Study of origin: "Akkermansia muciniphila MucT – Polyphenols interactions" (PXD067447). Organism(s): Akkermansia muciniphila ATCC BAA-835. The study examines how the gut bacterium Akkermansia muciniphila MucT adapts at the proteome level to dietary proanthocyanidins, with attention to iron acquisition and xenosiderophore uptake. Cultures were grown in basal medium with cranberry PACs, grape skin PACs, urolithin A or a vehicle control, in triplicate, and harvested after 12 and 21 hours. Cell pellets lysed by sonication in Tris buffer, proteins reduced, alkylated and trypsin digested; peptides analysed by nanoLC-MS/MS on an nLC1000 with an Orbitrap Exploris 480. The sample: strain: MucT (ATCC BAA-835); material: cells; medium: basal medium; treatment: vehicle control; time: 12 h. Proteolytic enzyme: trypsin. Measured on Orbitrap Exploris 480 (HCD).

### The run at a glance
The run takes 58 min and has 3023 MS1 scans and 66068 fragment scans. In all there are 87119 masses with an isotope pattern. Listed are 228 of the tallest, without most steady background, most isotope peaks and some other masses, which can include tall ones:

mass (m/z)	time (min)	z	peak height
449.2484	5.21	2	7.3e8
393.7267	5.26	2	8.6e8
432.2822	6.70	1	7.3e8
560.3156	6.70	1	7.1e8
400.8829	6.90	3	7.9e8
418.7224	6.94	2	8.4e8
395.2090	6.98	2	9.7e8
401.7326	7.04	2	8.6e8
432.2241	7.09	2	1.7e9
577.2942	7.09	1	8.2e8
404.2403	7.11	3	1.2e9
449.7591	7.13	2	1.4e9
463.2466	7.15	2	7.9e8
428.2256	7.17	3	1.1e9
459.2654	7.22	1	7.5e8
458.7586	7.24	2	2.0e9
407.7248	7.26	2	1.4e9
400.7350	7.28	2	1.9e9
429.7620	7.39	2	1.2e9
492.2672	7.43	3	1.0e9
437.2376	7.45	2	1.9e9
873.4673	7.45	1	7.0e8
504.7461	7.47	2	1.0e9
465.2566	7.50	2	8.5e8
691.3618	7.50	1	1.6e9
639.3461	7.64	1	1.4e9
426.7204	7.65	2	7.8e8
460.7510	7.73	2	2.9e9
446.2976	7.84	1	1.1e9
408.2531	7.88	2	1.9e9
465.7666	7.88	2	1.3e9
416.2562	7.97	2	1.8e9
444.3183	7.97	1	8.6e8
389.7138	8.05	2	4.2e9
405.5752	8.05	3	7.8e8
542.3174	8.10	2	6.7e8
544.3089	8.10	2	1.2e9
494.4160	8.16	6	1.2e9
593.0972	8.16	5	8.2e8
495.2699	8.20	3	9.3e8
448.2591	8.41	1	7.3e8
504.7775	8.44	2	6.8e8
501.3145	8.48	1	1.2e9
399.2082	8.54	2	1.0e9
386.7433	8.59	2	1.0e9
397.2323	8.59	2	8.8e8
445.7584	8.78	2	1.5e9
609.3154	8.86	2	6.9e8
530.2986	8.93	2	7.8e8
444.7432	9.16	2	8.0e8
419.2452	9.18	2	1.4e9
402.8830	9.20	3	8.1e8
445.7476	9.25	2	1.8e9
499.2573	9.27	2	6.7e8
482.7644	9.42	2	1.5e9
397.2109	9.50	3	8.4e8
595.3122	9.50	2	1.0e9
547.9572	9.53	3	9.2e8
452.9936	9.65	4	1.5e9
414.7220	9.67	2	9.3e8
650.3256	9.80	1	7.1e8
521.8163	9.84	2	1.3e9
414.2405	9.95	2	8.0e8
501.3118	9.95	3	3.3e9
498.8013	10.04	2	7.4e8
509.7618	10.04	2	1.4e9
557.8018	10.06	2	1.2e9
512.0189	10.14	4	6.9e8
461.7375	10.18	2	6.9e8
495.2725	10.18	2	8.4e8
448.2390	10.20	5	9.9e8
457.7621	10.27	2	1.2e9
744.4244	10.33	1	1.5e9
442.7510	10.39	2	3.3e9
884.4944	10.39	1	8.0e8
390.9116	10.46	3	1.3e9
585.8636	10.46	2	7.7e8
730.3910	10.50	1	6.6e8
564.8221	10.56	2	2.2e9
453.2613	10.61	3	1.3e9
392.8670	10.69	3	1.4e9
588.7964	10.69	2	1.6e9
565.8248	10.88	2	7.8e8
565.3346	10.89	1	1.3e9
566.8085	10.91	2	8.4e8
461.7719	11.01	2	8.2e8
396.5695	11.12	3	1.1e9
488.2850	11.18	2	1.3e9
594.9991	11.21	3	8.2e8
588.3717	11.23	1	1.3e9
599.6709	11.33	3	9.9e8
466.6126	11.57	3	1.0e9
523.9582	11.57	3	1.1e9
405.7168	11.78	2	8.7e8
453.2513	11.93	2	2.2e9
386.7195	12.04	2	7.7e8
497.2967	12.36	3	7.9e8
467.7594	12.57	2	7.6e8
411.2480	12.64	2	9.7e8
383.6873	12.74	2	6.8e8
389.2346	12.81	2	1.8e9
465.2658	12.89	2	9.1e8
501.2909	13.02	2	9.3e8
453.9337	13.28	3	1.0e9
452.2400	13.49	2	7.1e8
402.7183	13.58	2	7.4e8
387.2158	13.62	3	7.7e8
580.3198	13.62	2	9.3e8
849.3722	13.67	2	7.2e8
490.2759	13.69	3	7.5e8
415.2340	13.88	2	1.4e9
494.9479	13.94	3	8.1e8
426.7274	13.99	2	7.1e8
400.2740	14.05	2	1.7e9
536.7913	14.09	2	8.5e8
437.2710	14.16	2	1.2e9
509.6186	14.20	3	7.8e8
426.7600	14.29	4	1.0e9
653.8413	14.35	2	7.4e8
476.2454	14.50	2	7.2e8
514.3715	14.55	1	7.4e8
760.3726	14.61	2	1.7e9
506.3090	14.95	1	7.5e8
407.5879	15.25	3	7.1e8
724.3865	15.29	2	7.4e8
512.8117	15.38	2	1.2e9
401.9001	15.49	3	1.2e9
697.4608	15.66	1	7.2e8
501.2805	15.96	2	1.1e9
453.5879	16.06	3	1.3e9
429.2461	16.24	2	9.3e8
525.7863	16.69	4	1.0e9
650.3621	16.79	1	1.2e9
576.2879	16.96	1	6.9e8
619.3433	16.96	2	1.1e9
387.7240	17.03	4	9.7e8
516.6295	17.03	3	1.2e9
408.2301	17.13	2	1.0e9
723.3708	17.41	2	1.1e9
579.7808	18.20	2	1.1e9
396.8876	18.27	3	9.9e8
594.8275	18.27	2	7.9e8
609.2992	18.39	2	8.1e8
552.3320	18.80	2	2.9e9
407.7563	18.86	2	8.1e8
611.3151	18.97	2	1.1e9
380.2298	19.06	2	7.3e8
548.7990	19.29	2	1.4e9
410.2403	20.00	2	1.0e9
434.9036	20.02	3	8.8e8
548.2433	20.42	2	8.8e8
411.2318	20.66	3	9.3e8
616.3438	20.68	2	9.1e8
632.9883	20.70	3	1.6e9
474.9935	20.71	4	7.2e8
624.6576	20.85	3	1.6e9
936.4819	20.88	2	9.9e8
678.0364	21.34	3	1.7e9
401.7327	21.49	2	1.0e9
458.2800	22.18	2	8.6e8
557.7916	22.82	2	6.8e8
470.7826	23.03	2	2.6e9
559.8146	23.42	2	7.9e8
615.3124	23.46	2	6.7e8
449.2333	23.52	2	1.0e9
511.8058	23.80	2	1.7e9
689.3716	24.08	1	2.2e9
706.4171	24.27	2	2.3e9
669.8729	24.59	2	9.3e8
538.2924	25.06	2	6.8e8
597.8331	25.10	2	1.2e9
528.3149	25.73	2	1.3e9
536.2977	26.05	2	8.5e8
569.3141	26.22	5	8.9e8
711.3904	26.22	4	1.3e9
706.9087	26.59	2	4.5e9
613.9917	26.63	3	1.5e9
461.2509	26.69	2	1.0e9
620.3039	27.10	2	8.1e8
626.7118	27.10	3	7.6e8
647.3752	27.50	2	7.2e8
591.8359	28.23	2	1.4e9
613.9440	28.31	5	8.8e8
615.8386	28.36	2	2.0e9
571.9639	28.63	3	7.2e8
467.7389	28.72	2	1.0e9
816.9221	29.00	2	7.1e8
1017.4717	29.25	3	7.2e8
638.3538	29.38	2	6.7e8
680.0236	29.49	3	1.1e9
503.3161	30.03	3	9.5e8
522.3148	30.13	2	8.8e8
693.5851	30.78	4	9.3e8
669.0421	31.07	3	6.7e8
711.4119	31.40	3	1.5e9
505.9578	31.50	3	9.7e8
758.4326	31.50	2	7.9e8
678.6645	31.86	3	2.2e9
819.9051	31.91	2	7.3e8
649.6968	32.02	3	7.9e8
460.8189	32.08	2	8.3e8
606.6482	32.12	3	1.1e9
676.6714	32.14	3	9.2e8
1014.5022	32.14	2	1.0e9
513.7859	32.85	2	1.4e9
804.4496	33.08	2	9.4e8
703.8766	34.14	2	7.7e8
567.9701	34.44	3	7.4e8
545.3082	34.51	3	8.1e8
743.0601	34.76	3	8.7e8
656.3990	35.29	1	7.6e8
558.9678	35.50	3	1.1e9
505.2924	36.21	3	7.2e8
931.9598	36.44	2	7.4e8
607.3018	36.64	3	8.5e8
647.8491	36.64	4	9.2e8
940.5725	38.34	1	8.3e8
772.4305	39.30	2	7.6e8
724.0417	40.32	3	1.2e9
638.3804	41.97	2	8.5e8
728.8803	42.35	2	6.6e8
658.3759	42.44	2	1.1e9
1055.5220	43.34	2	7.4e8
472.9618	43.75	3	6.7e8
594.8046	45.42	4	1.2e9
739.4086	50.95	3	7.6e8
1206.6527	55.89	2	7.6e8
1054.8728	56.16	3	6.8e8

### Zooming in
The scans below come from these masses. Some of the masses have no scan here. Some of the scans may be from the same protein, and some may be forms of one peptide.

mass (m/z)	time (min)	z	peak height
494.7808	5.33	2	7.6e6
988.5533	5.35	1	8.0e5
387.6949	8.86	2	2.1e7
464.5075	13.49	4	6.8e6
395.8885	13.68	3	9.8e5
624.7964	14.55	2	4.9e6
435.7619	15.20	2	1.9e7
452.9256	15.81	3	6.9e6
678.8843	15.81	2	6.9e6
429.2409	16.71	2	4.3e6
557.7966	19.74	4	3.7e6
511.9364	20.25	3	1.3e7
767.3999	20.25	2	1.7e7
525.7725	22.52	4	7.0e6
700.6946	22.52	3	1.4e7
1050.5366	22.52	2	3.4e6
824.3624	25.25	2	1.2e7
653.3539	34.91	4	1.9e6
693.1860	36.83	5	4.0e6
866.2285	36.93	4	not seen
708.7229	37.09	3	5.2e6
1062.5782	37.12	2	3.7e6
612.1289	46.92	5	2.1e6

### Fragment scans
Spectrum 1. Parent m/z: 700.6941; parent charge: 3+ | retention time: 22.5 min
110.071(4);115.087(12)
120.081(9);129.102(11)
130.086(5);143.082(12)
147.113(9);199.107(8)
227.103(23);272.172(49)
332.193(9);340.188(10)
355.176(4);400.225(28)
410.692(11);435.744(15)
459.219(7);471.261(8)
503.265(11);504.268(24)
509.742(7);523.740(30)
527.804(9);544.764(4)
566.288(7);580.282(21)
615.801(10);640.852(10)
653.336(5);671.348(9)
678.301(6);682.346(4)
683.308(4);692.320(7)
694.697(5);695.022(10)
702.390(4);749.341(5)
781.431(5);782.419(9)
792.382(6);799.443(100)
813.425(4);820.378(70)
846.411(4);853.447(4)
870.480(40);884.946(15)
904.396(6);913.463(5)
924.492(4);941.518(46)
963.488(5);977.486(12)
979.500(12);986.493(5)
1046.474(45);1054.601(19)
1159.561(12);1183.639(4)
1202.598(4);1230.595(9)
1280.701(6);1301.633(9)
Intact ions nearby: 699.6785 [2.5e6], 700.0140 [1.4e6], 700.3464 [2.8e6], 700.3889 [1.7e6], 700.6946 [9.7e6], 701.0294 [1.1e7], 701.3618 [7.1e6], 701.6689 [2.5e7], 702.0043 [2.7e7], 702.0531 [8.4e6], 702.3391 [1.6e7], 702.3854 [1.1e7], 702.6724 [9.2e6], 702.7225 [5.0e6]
Annotated peaks:
- 147.11: y1
- 332.19: y3
- 702.39: y6
- 799.44: y7
- 400.23: y7++
- 870.48: y8
- 435.74: y8++
- 941.52: y9
- 471.26: y9++
- 1054.60: y10
- 527.80: y10++
- 1183.64: y11
- 1280.70: y12
- 640.85: y12++
- 979.50: y17++
- 653.34: y17+++
- 143.08: b2
- 692.32: b6
- 820.38: b7
- 410.69: b7++
- 459.22: b8++
- 1046.47: b9
- 523.74: b9++
- 1159.56: b10
- 580.28: b10++
- 1230.60: b11
- 615.80: b11++
- 1301.63: b12
- 884.95: b16++
- 913.46: b17++
- 977.49: b18++
- 129.10: y1-H2O
- 130.09: y1-NH3
- 781.43: y7-H2O
- 782.42: y7-NH3
- 853.45: y8-NH3
- 924.49: y9-NH3
- 115.09: a2
- 792.38: a7
- 1202.60: a11
- 694.70: p-H2O+++
- 695.02: p-NH3+++
- 199.11: int(PE-CO)
- 227.10: int(PE)
- 340.19: int(PEL)
- 120.08: immonium F
Suggested sequence: AAFDRMQPELAAPVRDGQK, 99%
Protein: Efflux transporter, RND family, MFP subunit (Amuc_0102, B2ULQ3)

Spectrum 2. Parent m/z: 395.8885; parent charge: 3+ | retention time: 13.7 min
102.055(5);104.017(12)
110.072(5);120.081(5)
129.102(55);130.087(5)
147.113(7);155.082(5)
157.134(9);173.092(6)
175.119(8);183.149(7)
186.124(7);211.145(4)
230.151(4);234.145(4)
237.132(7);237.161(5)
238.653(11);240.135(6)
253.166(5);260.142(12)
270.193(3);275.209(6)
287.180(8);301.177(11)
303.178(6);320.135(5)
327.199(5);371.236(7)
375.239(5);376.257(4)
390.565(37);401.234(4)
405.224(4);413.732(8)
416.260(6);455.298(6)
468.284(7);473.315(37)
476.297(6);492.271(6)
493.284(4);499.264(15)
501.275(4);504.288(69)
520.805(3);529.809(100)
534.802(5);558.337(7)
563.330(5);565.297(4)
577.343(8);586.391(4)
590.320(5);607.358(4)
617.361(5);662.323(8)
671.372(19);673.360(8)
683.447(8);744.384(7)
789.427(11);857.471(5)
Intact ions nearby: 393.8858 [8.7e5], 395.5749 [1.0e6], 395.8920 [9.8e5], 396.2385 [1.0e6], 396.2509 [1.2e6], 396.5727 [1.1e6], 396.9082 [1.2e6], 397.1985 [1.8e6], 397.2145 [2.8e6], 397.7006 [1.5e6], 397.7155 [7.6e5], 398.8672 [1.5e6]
Annotated peaks:
- 147.11: y1
- 234.15: y2
- 590.32: y6
- 744.38: y8
- 857.47: y9
- 493.28: y10++
- 129.10: y1-H2O
- 130.09: y1-NH3
- 401.23: y4-NH3
- 173.09: a2
- 102.06: immonium E
Suggested sequence: AEKLGPGDALSK, 90%
Protein: Efflux transporter, RND family, MFP subunit (Amuc_0102, B2ULQ3)

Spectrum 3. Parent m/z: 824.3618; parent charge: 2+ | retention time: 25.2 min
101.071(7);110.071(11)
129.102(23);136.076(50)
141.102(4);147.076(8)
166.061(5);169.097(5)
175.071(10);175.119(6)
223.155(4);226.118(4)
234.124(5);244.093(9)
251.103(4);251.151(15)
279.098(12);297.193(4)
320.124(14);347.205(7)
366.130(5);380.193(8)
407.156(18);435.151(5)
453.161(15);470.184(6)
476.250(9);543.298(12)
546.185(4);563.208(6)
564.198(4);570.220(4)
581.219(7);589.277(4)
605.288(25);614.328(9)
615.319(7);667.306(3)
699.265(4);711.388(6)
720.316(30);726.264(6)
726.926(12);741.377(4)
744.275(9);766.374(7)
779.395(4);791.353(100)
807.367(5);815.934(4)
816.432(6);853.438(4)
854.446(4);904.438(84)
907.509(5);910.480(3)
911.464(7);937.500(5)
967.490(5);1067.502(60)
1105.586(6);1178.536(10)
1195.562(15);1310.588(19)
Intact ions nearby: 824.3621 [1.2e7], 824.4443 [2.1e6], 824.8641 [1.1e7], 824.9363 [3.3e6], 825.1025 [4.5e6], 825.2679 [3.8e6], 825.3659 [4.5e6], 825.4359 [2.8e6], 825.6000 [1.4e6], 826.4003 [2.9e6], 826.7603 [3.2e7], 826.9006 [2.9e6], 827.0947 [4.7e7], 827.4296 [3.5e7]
Annotated peaks:
- 175.12: y1
- 347.21: y3
- 476.25: y4
- 605.29: y5
- 720.32: y6
- 791.35: y7
- 904.44: y8
- 1067.50: y9
- 1195.56: y10
- 1310.59: y11
- 175.07: b2
- 453.16: b4
- 581.22: b5
- 1178.54: y10-NH3
- 589.28: y10-H2O++
- 320.12: b3-H2O
- 435.15: b4-H2O
- 563.21: b5-H2O
- 564.20: b5-NH3
- 147.08: a2
- 244.09: int(DQ)
- 251.10: int(SY)
- 279.10: int(YD)
- 366.13: int(SYD)
- 407.16: int(YDQ)
- 570.22: int(YDQY)
- 101.07: immonium Q
- 136.08: immonium Y
Suggested sequence: SSYDQYIADEETAR, 99%
Protein: Efflux transporter, RND family, MFP subunit (Amuc_0102, B2ULQ3)

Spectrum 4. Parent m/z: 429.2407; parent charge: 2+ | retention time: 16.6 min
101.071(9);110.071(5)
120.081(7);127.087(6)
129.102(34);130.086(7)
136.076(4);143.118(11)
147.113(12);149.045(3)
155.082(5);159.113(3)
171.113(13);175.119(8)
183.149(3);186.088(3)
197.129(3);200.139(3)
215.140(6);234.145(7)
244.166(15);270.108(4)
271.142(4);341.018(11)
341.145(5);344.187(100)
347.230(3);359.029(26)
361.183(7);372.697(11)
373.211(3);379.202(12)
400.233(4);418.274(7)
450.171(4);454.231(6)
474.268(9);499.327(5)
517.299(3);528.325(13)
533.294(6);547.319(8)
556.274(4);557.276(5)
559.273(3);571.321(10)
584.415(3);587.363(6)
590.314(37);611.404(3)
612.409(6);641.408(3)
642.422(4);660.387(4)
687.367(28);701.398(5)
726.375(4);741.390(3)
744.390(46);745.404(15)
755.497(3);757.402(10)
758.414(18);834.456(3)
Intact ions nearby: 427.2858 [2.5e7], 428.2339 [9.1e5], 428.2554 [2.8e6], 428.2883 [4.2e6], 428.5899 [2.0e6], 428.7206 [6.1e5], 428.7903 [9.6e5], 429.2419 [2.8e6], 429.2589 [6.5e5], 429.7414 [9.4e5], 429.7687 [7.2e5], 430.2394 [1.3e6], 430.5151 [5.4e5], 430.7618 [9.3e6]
Compared with scan 2, this peptide measures about 328.18 Da lighter. Shared peaks include scan 2's y1, y2, y6 and y8.
Annotated peaks:
- 147.11: y1
- 234.15: y2
- 347.23: y3
- 533.29: y5
- 590.31: y6
- 687.37: y7
- 344.19: y7++
- 744.39: y8
- 372.70: y8++
- 171.11: b2
- 129.10: y1-H2O
- 130.09: y1-NH3
- 726.38: y8-H2O
- 143.12: a2
- 127.09: int(GP-CO)
- 155.08: int(GP)
- 270.11: int(PGD)
- 341.15: int(PGDA)
- 454.23: int(PGDAL)
Suggested sequence: LGPGDALSK, 99%
Protein: Efflux transporter, RND family, MFP subunit (Amuc_0102, B2ULQ3)
Another precursor seems to contribute: VGNLIGER (2+, m/z 429.25): y1 175.12, b3 271.14, y3 361.18, y4 474.27, y6 701.40, y7 758.41

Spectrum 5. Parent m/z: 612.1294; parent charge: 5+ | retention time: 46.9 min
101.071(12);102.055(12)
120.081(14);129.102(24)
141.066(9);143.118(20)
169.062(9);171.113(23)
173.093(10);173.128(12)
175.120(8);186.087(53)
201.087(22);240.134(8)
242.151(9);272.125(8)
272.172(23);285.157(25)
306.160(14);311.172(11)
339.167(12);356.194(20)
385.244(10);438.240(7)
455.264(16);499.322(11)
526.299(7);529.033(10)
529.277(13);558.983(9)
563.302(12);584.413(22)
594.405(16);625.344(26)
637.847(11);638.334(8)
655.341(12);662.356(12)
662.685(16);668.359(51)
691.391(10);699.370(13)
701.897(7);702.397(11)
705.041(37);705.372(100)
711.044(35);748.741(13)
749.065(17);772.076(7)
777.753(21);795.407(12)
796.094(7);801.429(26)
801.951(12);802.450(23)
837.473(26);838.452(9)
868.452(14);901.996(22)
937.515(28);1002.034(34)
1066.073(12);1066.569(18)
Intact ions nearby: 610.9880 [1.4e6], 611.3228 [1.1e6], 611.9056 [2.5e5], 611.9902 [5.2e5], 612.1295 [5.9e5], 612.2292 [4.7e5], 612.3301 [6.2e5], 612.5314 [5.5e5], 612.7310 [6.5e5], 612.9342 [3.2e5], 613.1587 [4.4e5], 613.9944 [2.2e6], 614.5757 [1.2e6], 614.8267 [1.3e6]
Annotated peaks:
- 175.12: y1
- 306.16: y2
- 563.30: y4
- 691.39: y5
- 637.85: y11++
- 701.90: y12++
- 801.95: y14++
- 837.47: y15++
- 902.00: y16++
- 937.52: y17++
- 625.34: y17+++
- 1002.03: y18++
- 668.36: y18+++
- 1066.07: y19++
- 711.04: y19+++
- 748.74: y20+++
- 777.75: y21+++
- 801.43: y22+++
- 186.09: b2
- 285.16: b3
- 356.19: b4
- 455.26: b5
- 526.30: b6
- 655.34: b7
- 169.06: b2-NH3
- 339.17: b4-NH3
- 438.24: b5-NH3
- 795.41: b9-H2O
- 143.12: int(VA-CO)
- 171.11: int(VA)
- 173.09: int(AE-CO)
- 201.09: int(AE)
- 242.15: int(LQ)
- 272.13: int(AEA)
- 499.32: int(LKKE)
- 101.07: immonium Q
- 102.06: immonium E
- 702.40: y12++ iso1
- 802.45: y14++ iso1
- 1066.57: y19++ iso1
Suggested sequence: ANVAVAEASLQEAEASLKQAEAALKKEMR, 99%
Protein: Efflux transporter, RND family, MFP subunit (Amuc_0102, B2ULQ3)

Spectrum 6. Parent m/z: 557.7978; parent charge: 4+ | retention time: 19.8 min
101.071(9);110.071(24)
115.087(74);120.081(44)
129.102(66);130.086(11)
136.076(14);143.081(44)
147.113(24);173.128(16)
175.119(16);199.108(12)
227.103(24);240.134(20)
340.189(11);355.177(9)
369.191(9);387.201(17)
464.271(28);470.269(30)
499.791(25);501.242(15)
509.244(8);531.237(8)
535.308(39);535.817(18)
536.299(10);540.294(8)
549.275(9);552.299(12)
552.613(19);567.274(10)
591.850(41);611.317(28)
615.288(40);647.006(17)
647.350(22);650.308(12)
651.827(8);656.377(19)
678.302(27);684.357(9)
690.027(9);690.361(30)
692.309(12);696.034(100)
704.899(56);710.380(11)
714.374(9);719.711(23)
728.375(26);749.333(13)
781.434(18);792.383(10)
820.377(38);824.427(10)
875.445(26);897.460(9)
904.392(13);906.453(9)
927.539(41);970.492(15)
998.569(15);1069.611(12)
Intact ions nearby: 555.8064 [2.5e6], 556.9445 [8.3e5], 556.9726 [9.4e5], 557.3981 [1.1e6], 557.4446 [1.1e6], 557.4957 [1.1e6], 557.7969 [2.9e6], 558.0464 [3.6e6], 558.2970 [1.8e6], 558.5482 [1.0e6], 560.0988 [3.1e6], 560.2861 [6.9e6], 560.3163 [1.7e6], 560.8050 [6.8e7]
Compared with scan 1, the neutral mass is about 128.10 Da heavier. Shared peaks include that scan's b2, b7 and y1. Moved by the same mass, divided by the ion's charge: that scan's y7 to 927.54 (y8 here), y7++ to 464.27 (y8++ here), y8 to 998.57 (y9 here), y8++ to 499.79 (y9++ here), y9 to 1069.61 (y10 here).
Annotated peaks:
- 147.11: y1
- 927.54: y8
- 464.27: y8++
- 998.57: y9
- 499.79: y9++
- 1069.61: y10
- 535.31: y10++
- 591.85: y11++
- 656.38: y12++
- 704.90: y13++
- 470.27: y13+++
- 647.01: y17+++
- 696.03: y18+++
- 719.71: y19+++
- 143.08: b2
- 820.38: b7
- 129.10: y1-H2O
- 130.09: y1-NH3
- 115.09: a2
- 792.38: a7
- 199.11: int(PE-CO)
- 227.10: int(PE)
- 240.13: int(AAP)
- 340.19: int(PEL)
- 531.24: int(DRMQ)
- 101.07: immonium Q
- 120.08: immonium F
Suggested sequence: AAFDRMQPELAAPVRDGQKK, 99%
Protein: Efflux transporter, RND family, MFP subunit (Amuc_0102, B2ULQ3)

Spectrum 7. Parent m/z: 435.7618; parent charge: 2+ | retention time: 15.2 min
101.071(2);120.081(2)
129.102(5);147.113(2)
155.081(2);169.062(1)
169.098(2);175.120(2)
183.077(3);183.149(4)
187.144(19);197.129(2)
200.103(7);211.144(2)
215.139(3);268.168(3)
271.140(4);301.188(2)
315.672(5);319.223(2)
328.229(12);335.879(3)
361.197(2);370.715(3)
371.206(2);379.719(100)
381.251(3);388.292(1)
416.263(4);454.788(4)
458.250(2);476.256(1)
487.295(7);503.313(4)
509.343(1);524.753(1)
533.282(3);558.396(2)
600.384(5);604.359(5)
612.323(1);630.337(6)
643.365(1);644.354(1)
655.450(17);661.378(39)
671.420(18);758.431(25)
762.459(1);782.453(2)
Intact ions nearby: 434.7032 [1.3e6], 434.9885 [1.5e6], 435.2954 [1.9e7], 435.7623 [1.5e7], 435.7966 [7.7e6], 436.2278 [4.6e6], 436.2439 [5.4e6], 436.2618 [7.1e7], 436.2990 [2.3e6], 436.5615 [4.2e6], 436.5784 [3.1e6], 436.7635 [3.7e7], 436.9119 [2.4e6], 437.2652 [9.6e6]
Annotated peaks:
- 175.12: y1
- 416.26: y4
- 487.30: y5
- 600.38: y6
- 671.42: y7
- 200.10: b2
- 271.14: b3
- 782.45: y8-NH3
- 183.08: b2-NH3
- 101.07: immonium Q
Suggested sequence: AQAIAGIAR, 99%
Protein: Efflux transporter, RND family, MFP subunit (Amuc_0102, B2ULQ3)
Another precursor seems to contribute: LPGFRPGK (2+, m/z 436.26): y1 147.11, b2 211.14, b3 268.17, y3 301.19, y5 604.36, y6 661.38, y7 758.43

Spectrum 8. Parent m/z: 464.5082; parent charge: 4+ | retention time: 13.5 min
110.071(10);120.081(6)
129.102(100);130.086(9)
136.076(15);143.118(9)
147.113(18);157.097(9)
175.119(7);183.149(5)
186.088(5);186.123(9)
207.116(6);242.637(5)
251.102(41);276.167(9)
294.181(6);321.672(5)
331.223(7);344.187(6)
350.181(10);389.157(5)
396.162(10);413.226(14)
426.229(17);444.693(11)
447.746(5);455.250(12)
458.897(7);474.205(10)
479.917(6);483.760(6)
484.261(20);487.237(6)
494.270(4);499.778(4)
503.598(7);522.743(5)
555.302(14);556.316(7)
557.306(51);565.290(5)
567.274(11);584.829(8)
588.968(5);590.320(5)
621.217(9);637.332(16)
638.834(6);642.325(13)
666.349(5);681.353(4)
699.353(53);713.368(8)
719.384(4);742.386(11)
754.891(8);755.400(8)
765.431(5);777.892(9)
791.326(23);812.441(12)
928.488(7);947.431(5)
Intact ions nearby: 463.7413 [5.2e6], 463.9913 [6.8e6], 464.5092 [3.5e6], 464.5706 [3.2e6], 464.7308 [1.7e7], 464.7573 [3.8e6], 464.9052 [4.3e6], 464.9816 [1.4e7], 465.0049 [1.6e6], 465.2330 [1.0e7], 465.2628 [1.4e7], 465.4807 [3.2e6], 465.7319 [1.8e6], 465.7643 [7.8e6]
Compared with scan 4, this peptide measures about 997.54 Da heavier. Recurring here: that scan's y1, y6 and y7++.
Annotated peaks:
- 147.11: y1
- 590.32: y6
- 344.19: y7++
- 499.78: b8++
- 556.32: b9++
- 584.83: b10++
- 719.38: b13++
- 479.92: b13+++
- 754.89: b14++
- 503.60: b14+++
- 129.10: y1-H2O
- 130.09: y1-NH3
Suggested sequence: LDRERAEKLGPGDALSK, 90%
Protein: Efflux transporter, RND family, MFP subunit (Amuc_0102, B2ULQ3)
Another precursor seems to contribute: GVCQHHDLGPLGSAAHTR (4+, m/z 464.73): b2 157.10, y1 175.12, y2 276.17, y3 413.23, y4 484.26, y5 555.30, y7 699.35, y8 812.44

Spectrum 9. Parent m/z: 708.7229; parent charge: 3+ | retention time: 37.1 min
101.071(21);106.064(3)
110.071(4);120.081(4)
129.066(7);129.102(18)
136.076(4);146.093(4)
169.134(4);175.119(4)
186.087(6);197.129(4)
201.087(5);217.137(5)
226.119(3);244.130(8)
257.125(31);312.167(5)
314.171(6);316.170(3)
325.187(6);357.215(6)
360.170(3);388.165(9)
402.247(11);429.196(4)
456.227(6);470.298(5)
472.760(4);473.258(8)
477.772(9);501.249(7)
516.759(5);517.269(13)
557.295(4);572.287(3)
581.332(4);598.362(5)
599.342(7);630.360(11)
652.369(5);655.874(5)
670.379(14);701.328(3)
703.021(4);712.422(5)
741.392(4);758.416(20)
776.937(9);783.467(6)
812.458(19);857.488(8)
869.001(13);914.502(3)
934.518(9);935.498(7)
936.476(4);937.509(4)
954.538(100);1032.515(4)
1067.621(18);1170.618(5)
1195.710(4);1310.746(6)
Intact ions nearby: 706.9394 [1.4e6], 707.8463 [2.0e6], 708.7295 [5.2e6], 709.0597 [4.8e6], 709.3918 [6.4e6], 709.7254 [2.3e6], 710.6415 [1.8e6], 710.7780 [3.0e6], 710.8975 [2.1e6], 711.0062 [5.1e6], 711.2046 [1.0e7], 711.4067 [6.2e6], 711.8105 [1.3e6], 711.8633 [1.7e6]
Annotated peaks:
- 175.12: y1
- 402.25: y3
- 517.27: y4
- 630.36: y5
- 758.42: y6
- 857.49: y7
- 954.54: y8
- 477.77: y8++
- 1067.62: y9
- 1195.71: y10
- 598.36: y10++
- 1310.75: y11
- 655.87: y11++
- 712.42: y12++
- 776.94: y13++
- 812.46: y14++
- 869.00: y15++
- 934.52: y16++
- 129.07: b2
- 257.13: b3
- 388.17: b4
- 501.25: b5
- 572.29: b6
- 701.33: b7
- 1170.62: b11
- 741.39: y6-NH3
- 937.51: y8-NH3
- 101.07: a2
- 360.17: a4
- 473.26: a5
- 169.13: int(PV-CO)
- 186.09: int(GQ)
- 197.13: int(PV)
- 201.09: int(AE)
- 244.13: int(DK)
- 314.17: int(LAE)
- 316.17: int(MLA)
- 325.19: int(PVQ)
- 357.22: int(IDK)
- 429.20: int(AEID)
- 470.30: int(IDKL)
- 652.37: int(PVQLDV)
Suggested sequence: AGQMLAEIDKLPVQLDVQR, 99%
Protein: Efflux transporter, RND family, MFP subunit (Amuc_0102, B2ULQ3)

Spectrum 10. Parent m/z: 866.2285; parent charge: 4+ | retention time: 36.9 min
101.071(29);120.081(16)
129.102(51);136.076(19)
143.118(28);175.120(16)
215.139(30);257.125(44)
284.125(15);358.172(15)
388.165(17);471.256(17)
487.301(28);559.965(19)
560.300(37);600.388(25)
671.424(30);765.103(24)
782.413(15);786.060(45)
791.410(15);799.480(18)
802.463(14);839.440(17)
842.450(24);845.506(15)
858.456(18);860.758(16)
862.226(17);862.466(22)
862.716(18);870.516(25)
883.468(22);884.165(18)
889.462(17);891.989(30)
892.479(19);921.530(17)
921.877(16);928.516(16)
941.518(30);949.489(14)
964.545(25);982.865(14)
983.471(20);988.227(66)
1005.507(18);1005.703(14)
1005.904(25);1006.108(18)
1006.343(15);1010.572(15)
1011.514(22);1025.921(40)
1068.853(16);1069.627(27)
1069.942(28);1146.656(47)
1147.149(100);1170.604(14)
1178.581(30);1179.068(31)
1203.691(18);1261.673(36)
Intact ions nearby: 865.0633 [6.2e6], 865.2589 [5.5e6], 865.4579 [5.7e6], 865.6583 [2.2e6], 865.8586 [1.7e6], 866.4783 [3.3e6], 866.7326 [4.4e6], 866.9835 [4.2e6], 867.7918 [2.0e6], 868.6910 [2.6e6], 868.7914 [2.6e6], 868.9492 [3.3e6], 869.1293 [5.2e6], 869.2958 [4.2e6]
Against scan 9, the neutral mass is about 1337.74 Da heavier. Shared peaks include that scan's b3, b4, b11 and y1. Moved by the same mass, divided by the ion's charge: scan 9's y8++ to 1146.66 (y22++ here).
Annotated peaks:
- 175.12: y1
- 487.30: y5
- 600.39: y6
- 671.42: y7
- 799.48: y8
- 870.52: y9
- 1146.66: y22++
- 802.46: y23+++
- 257.13: b3
- 388.17: b4
- 1170.60: b11
- 101.07: a2
- 1147.15: y22++ iso1
Suggested sequence: AGQMLAEIDKLPVQLDVQRAEASKAQAIAGIAR, 90%
Protein: Efflux transporter, RND family, MFP subunit (Amuc_0102, B2ULQ3)

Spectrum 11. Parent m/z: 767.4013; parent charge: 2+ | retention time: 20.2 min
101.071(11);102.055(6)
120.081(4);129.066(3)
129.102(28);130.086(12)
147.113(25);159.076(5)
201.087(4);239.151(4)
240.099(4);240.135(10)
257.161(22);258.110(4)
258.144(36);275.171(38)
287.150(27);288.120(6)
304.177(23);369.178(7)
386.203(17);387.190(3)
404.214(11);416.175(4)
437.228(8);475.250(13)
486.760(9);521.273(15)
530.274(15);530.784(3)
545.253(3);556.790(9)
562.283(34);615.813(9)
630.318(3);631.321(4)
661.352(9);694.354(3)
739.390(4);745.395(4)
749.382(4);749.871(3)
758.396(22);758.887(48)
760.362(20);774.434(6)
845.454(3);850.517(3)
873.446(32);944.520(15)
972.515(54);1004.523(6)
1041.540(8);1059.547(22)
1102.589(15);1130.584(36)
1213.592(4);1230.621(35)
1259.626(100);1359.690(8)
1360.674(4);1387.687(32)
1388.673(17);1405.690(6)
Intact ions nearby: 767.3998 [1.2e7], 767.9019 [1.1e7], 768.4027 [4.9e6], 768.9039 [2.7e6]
Annotated peaks:
- 147.11: y1
- 275.17: y2
- 404.21: y3
- 475.25: y4
- 562.28: y5
- 661.35: y6
- 774.43: y7
- 1004.52: y9
- 1230.62: y11
- 615.81: y11++
- 304.18: b2
- 530.27: b4
- 631.32: b5
- 760.36: b6
- 873.45: b7
- 437.23: b7++
- 972.52: b8
- 486.76: b8++
- 1059.55: b9
- 1130.58: b10
- 1259.63: b11
- 630.32: b11++
- 1387.69: b12
- 129.10: y1-H2O
- 130.09: y1-NH3
- 257.16: y2-H2O
- 258.14: y2-NH3
- 386.20: y3-H2O
- 387.19: y3-NH3
- 545.25: y5-NH3
- 1213.59: y11-NH3
- 287.15: b2-NH3
- 1041.54: b9-H2O
- 521.27: b9-H2O++
- 556.79: b10-H2O++
- 845.45: a7
- 944.52: a8
- 1102.59: a10
- 1359.69: a12
- 758.40: p-H2O++
- 758.89: p-NH3++
- 159.08: int(SA)
- 201.09: int(AE)
- 240.10: int(EQ-H2O)
- 258.11: int(EQ)
- 288.12: int(SAE)
- 416.18: int(SAEQ)
- 101.07: immonium Q
- 102.06: immonium E
- 120.08: immonium F
Suggested sequence: FRPETELVSAEQK, 99%
Protein: Efflux transporter, RND family, MFP subunit (Amuc_0102, B2ULQ3)

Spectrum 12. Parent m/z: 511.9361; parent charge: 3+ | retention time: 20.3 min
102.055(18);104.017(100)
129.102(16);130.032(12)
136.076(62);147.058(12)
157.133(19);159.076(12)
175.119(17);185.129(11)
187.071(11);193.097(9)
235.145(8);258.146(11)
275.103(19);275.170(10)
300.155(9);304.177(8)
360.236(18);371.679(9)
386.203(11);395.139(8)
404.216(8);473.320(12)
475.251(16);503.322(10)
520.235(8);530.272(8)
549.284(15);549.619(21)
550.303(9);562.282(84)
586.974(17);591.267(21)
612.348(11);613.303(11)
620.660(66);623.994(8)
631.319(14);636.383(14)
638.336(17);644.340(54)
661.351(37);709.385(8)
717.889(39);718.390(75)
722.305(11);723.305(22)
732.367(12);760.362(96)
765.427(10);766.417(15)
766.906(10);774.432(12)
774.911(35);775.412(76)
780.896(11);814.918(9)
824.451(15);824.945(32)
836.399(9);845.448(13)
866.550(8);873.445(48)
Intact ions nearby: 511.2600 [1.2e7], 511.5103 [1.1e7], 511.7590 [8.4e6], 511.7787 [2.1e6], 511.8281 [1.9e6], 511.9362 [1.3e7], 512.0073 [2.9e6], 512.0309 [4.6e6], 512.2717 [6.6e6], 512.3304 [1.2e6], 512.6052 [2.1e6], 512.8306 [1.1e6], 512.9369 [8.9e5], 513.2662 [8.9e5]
The same neutral mass as scan 11, in a different charge state and at about the same time. Recurring here: scan 11's b6, b7, y2, y3, y4, y5, y6 and y7.
Annotated peaks:
- 275.17: y2
- 404.22: y3
- 475.25: y4
- 562.28: y5
- 661.35: y6
- 774.43: y7
- 304.18: b2
- 530.27: b4
- 631.32: b5
- 760.36: b6
- 873.45: b7
- 129.10: y1-H2O
- 258.15: y2-NH3
- 386.20: y3-H2O
- 613.30: b5-H2O
- 371.68: b6-H2O++
- 732.37: a6
- 845.45: a7
- 102.06: immonium E
Suggested sequence: FRPETELVSAEQK, 99%
Protein: Efflux transporter, RND family, MFP subunit (Amuc_0102, B2ULQ3)

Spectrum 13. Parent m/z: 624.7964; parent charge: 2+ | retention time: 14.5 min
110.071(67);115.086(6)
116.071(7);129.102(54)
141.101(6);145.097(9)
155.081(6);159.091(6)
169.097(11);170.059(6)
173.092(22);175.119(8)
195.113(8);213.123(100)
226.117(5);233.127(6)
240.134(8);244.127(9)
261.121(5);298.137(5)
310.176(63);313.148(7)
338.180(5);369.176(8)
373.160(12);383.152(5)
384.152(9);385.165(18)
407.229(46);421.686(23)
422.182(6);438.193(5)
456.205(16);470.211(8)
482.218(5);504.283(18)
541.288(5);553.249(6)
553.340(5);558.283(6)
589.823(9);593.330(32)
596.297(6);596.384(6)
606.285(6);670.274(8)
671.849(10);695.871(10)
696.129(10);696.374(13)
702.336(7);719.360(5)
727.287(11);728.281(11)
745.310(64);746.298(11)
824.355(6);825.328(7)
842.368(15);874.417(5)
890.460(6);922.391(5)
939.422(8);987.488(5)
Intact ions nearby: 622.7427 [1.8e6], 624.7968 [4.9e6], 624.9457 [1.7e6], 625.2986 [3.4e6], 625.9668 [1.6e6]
Annotated peaks:
- 116.07: y1
- 213.12: y2
- 310.18: y3
- 407.23: y4
- 504.28: y5
- 173.09: b2
- 244.13: b3
- 745.31: b9
- 842.37: b10
- 939.42: b11
- 195.11: y2-H2O
- 155.08: b2-H2O
- 226.12: b3-H2O
- 313.15: b4-H2O
- 670.27: b8-H2O
- 728.28: b9-NH3
- 824.36: b10-H2O
- 922.39: b11-NH3
- 145.10: a2
- 384.15: int(NDGP)
Suggested sequence: TAASAGNDGPPPPP, 99%
Protein: Efflux transporter, RND family, MFP subunit (Amuc_0102, B2ULQ3)

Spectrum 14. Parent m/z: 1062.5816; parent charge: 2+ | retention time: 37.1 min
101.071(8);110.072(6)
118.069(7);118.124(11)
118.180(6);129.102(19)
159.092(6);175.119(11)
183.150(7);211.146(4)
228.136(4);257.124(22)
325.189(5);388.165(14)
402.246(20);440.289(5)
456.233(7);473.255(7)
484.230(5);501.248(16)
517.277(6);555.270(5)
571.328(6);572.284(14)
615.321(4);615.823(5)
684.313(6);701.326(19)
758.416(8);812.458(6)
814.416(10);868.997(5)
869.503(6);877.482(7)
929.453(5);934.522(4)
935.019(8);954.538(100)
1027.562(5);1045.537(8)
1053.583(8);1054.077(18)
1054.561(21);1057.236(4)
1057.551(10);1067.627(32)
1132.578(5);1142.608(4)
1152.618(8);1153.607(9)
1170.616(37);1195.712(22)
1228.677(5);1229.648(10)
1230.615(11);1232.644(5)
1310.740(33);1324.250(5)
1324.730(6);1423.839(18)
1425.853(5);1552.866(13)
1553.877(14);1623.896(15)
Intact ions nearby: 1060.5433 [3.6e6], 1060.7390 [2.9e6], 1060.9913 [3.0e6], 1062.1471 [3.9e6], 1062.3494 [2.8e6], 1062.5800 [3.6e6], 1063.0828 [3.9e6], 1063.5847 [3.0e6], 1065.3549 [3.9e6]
The same neutral mass as scan 9, in a different charge state and at about the same time. The peaks in common include scan 9's y6, y8, y9, y10, y11, y14++, y15++ and y16++.
Annotated peaks:
- 175.12: y1
- 402.25: y3
- 517.28: y4
- 758.42: y6
- 954.54: y8
- 1067.63: y9
- 1195.71: y10
- 1310.74: y11
- 1423.84: y12
- 1552.87: y13
- 1623.90: y14
- 812.46: y14++
- 869.00: y15++
- 934.52: y16++
- 257.12: b3
- 388.17: b4
- 501.25: b5
- 572.28: b6
- 701.33: b7
- 814.42: b8
- 929.45: b9
- 1057.55: b10
- 1170.62: b11
- 484.23: b5-NH3
- 1152.62: b11-H2O
- 1153.61: b11-NH3
- 101.07: a2
- 473.26: a5
- 1053.58: p-H2O++
- 1054.08: p-NH3++
- 183.15: int(LP-CO)
- 211.15: int(LP)
- 228.14: int(VQ)
- 325.19: int(PVQ)
- 869.50: y15++ iso1
- 935.02: y16++ iso1
- 1553.88: y13 iso1
Suggested sequence: AGQMLAEIDKLPVQLDVQR, 99%
Protein: Efflux transporter, RND family, MFP subunit (Amuc_0102, B2ULQ3)

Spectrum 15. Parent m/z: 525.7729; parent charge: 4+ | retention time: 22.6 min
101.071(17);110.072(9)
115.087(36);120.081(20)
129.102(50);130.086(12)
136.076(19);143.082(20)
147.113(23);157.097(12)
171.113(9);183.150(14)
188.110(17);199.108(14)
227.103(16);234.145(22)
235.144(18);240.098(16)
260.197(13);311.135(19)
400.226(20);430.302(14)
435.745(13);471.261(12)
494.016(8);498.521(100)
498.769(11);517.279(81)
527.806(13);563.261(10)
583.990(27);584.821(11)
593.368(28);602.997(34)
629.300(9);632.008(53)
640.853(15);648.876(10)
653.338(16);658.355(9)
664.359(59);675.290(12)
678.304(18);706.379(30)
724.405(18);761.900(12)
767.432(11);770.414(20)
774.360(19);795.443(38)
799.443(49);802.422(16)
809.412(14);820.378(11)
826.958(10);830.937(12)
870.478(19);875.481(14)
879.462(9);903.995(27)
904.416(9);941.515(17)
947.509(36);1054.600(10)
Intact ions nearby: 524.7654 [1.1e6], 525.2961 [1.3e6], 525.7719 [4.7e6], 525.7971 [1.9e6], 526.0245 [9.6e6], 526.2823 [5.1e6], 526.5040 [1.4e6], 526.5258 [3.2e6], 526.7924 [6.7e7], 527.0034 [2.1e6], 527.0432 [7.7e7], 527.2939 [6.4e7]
The same neutral mass as scan 1, in a different charge state and at about the same time. The peaks in common include that scan's y8, y8++, y9, y9++, y10, y10++, y12++ and y17+++.
Annotated peaks:
- 147.11: y1
- 799.44: y7
- 400.23: y7++
- 870.48: y8
- 435.75: y8++
- 941.52: y9
- 471.26: y9++
- 1054.60: y10
- 527.81: y10++
- 640.85: y12++
- 653.34: y17+++
- 143.08: b2
- 820.38: b7
- 129.10: y1-H2O
- 130.09: y1-NH3
- 675.29: b6-NH3
- 115.09: a2
- 101.07: immonium Q
- 120.08: immonium F
Suggested sequence: AAFDRMQPELAAPVRDGQK, 90%
Protein: Efflux transporter, RND family, MFP subunit (Amuc_0102, B2ULQ3)

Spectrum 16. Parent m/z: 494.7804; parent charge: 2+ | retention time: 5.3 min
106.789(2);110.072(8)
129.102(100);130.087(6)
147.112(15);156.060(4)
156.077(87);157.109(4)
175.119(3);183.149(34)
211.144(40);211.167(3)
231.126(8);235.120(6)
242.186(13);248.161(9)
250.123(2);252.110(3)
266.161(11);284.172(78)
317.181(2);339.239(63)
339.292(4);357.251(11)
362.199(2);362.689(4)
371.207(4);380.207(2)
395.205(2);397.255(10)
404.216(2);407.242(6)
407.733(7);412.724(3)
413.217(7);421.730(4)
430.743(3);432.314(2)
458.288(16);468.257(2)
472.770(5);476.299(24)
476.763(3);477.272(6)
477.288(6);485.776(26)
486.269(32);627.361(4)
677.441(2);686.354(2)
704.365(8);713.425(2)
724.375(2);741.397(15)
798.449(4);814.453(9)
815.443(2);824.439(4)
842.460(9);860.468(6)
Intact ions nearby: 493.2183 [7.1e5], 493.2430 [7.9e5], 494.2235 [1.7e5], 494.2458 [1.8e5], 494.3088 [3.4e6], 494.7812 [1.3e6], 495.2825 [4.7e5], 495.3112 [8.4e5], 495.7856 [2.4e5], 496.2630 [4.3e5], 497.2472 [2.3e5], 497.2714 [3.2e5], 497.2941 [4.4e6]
Annotated peaks:
- 147.11: y1
- 248.16: y2
- 362.20: y3
- 704.37: y7
- 627.36: b6
- 741.40: b7
- 371.21: b7++
- 842.46: b8
- 421.73: b8++
- 129.10: y1-H2O
- 130.09: y1-NH3
- 686.35: y7-H2O
- 814.45: y8-H2O
- 815.44: y8-NH3
- 407.73: y8-H2O++
- 724.38: b7-NH3
- 362.69: b7-NH3++
- 824.44: b8-H2O
- 412.72: b8-H2O++
- 413.22: b8-NH3++
- 485.78: p-H2O++
- 486.27: p-NH3++
Suggested sequence: RKPSTGNTK, 95%
Protein: Efflux transporter, RND family, MFP subunit (Amuc_0102, B2ULQ3)

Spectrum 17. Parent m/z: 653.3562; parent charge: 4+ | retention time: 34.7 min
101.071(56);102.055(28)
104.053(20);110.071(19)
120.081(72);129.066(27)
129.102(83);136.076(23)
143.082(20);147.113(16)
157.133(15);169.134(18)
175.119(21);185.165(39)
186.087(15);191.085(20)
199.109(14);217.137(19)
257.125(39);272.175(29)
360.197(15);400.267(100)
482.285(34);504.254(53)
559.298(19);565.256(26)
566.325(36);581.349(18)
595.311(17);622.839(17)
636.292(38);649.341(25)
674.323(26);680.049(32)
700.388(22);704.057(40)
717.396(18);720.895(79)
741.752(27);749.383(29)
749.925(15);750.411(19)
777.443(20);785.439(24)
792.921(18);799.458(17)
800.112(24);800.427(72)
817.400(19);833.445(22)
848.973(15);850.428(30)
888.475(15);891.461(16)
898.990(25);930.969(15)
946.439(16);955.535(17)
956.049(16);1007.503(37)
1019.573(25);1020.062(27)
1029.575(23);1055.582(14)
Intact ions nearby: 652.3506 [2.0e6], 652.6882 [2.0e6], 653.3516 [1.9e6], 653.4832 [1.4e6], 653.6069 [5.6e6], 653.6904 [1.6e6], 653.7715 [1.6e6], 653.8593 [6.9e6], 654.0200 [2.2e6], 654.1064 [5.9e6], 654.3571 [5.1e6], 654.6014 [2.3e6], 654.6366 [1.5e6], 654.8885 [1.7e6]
Against scan 9, this peptide measures about 486.25 Da heavier. Shared peaks include scan 9's b2 and b3. Moved by the same mass, divided by the ion's charge: that scan's y8++ to 720.90 (y13++ here), y12++ to 955.54 (y17++ here), y13++ to 1020.06 (y18++ here), y14++ to 1055.58 (y19++ here).
Annotated peaks:
- 147.11: y1
- 622.84: y11++
- 720.90: y13++
- 777.44: y14++
- 955.54: y17++
- 1020.06: y18++
- 1055.58: y19++
- 704.06: y19+++
- 741.75: y20+++
- 785.44: y21+++
- 129.07: b2
- 257.13: b3
- 129.10: y1-H2O
- 101.07: a2
- 102.06: immonium E
- 104.05: immonium M
Suggested sequence: AGQMLAEIDKLPVQLDVQRAEASK, 99%
Protein: Efflux transporter, RND family, MFP subunit (Amuc_0102, B2ULQ3)

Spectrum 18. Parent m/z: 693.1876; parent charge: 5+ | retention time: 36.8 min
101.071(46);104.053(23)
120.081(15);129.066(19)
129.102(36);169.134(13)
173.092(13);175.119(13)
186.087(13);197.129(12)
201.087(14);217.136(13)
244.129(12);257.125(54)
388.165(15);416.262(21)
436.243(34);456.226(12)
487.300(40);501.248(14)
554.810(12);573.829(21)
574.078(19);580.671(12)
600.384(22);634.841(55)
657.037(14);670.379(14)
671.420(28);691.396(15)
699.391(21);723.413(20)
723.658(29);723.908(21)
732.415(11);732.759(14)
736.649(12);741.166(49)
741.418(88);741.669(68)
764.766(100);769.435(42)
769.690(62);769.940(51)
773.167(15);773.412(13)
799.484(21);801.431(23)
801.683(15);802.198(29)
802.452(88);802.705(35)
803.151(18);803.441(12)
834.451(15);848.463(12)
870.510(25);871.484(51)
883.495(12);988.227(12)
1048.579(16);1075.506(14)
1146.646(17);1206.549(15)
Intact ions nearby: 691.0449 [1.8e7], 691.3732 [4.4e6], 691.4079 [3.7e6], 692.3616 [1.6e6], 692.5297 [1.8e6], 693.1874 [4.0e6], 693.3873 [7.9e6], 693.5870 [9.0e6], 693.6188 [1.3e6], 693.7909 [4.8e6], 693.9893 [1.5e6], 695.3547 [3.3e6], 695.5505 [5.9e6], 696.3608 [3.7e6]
The same neutral mass as scan 10, at another charge and at about the same time. Shared peaks include that scan's y1, y5, y6, y7, y8, y9, y22++ and y23+++.
Annotated peaks:
- 175.12: y1
- 416.26: y4
- 487.30: y5
- 600.38: y6
- 671.42: y7
- 799.48: y8
- 870.51: y9
- 580.67: y17+++
- 1048.58: y20++
- 699.39: y20+++
- 732.42: y21+++
- 1146.65: y22++
- 764.77: y22+++
- 802.45: y23+++
- 883.50: y25+++
- 129.07: b2
- 257.13: b3
- 388.17: b4
- 501.25: b5
- 670.38: y14-NH3++
- 101.07: a2
- 169.13: int(PV-CO)
- 173.09: int(AE-CO)
- 186.09: int(GQ)
- 197.13: int(PV)
- 201.09: int(AE)
- 244.13: int(DK)
- 104.05: immonium M
Suggested sequence: AGQMLAEIDKLPVQLDVQRAEASKAQAIAGIAR, 99%
Protein: Efflux transporter, RND family, MFP subunit (Amuc_0102, B2ULQ3)

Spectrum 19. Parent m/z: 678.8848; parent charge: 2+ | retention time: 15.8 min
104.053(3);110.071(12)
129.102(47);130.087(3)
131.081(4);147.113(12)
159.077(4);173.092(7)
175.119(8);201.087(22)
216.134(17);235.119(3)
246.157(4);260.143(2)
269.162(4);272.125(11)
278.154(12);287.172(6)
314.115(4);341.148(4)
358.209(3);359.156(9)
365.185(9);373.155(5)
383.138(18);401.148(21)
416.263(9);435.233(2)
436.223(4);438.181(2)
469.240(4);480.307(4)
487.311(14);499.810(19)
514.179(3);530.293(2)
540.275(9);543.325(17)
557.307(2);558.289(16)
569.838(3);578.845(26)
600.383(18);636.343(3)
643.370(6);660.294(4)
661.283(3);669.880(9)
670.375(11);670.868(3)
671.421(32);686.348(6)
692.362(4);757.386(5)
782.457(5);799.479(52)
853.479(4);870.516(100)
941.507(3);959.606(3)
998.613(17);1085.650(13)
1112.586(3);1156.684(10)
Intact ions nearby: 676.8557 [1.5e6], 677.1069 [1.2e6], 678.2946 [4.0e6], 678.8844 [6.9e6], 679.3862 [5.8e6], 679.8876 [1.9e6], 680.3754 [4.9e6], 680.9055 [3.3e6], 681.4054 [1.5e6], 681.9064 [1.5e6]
Relative to scan 7, this peptide measures about 486.25 Da heavier. Shared peaks include that scan's y1, y4, y6 and y7. Shifted by that mass: that scan's b2 to 686.35 (b7 here), b3 to 757.39 (b8 here).
Annotated peaks:
- 175.12: y1
- 246.16: y2
- 416.26: y4
- 600.38: y6
- 671.42: y7
- 799.48: y8
- 870.52: y9
- 998.61: y10
- 499.81: y10++
- 1085.65: y11
- 543.33: y11++
- 1156.68: y12
- 578.85: y12++
- 643.37: y13++
- 201.09: b2
- 272.13: b3
- 359.16: b4
- 558.29: b6
- 686.35: b7
- 757.39: b8
- 941.51: b10
- 782.46: y8-NH3
- 569.84: y12-H2O++
- 341.15: b4-H2O
- 469.24: b5-H2O
- 540.28: b6-H2O
- 173.09: a2
- 530.29: a6
- 669.88: p-H2O++
- 670.38: p-NH3++
- 131.08: int(AS-CO)
- 159.08: int(AS)
- 216.13: int(SK)
- 269.16: int(ASK-H2O)
- 287.17: int(ASK)
- 358.21: int(ASKA)
Suggested sequence: AEASKAQAIAGIAR, 99%
Protein: Efflux transporter, RND family, MFP subunit (Amuc_0102, B2ULQ3)

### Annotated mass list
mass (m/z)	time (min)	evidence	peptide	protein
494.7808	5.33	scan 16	RKPSTGNTK	Efflux transporter, RND family, MFP subunit (B2ULQ3)
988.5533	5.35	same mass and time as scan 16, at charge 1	RKPSTGNTK	Efflux transporter, RND family, MFP subunit (B2ULQ3)
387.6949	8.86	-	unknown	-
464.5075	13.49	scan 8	LDRERAEKLGPGDALSK	Efflux transporter, RND family, MFP subunit (B2ULQ3)
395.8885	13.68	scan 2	AEKLGPGDALSK	Efflux transporter, RND family, MFP subunit (B2ULQ3)
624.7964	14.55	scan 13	TAASAGNDGPPPPP	Efflux transporter, RND family, MFP subunit (B2ULQ3)
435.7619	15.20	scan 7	AQAIAGIAR	Efflux transporter, RND family, MFP subunit (B2ULQ3)
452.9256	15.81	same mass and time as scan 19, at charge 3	AEASKAQAIAGIAR	Efflux transporter, RND family, MFP subunit (B2ULQ3)
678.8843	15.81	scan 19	AEASKAQAIAGIAR	Efflux transporter, RND family, MFP subunit (B2ULQ3)
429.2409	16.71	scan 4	LGPGDALSK	Efflux transporter, RND family, MFP subunit (B2ULQ3)
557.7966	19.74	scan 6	AAFDRMQPELAAPVRDGQKK	Efflux transporter, RND family, MFP subunit (B2ULQ3)
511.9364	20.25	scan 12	FRPETELVSAEQK	Efflux transporter, RND family, MFP subunit (B2ULQ3)
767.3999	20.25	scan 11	FRPETELVSAEQK	Efflux transporter, RND family, MFP subunit (B2ULQ3)
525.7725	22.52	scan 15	AAFDRMQPELAAPVRDGQK	Efflux transporter, RND family, MFP subunit (B2ULQ3)
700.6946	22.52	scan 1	AAFDRMQPELAAPVRDGQK	Efflux transporter, RND family, MFP subunit (B2ULQ3)
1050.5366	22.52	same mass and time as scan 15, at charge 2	AAFDRMQPELAAPVRDGQK	Efflux transporter, RND family, MFP subunit (B2ULQ3)
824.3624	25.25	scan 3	SSYDQYIADEETAR	Efflux transporter, RND family, MFP subunit (B2ULQ3)
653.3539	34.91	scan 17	AGQMLAEIDKLPVQLDVQRAEASK	Efflux transporter, RND family, MFP subunit (B2ULQ3)
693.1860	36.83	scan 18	AGQMLAEIDKLPVQLDVQRAEASKAQAIAGIAR	Efflux transporter, RND family, MFP subunit (B2ULQ3)
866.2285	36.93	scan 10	AGQMLAEIDKLPVQLDVQRAEASKAQAIAGIAR	Efflux transporter, RND family, MFP subunit (B2ULQ3)
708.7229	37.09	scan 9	AGQMLAEIDKLPVQLDVQR	Efflux transporter, RND family, MFP subunit (B2ULQ3)
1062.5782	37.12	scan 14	AGQMLAEIDKLPVQLDVQR	Efflux transporter, RND family, MFP subunit (B2ULQ3)
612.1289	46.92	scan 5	ANVAVAEASLQEAEASLKQAEAALKKEMR	Efflux transporter, RND family, MFP subunit (B2ULQ3)

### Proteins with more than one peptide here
- Scans 1, 2, 3, 4, 5, 6, 7, 8, 9, 10, 11, 12, 13, 14, 15, 16, 17, 18 and 19: 15 peptides of Efflux transporter, RND family, MFP subunit (Amuc_0102, B2ULQ3). These scans cover residues 90-122, 139-198, 336-368 and 443-465 of its 465 residues.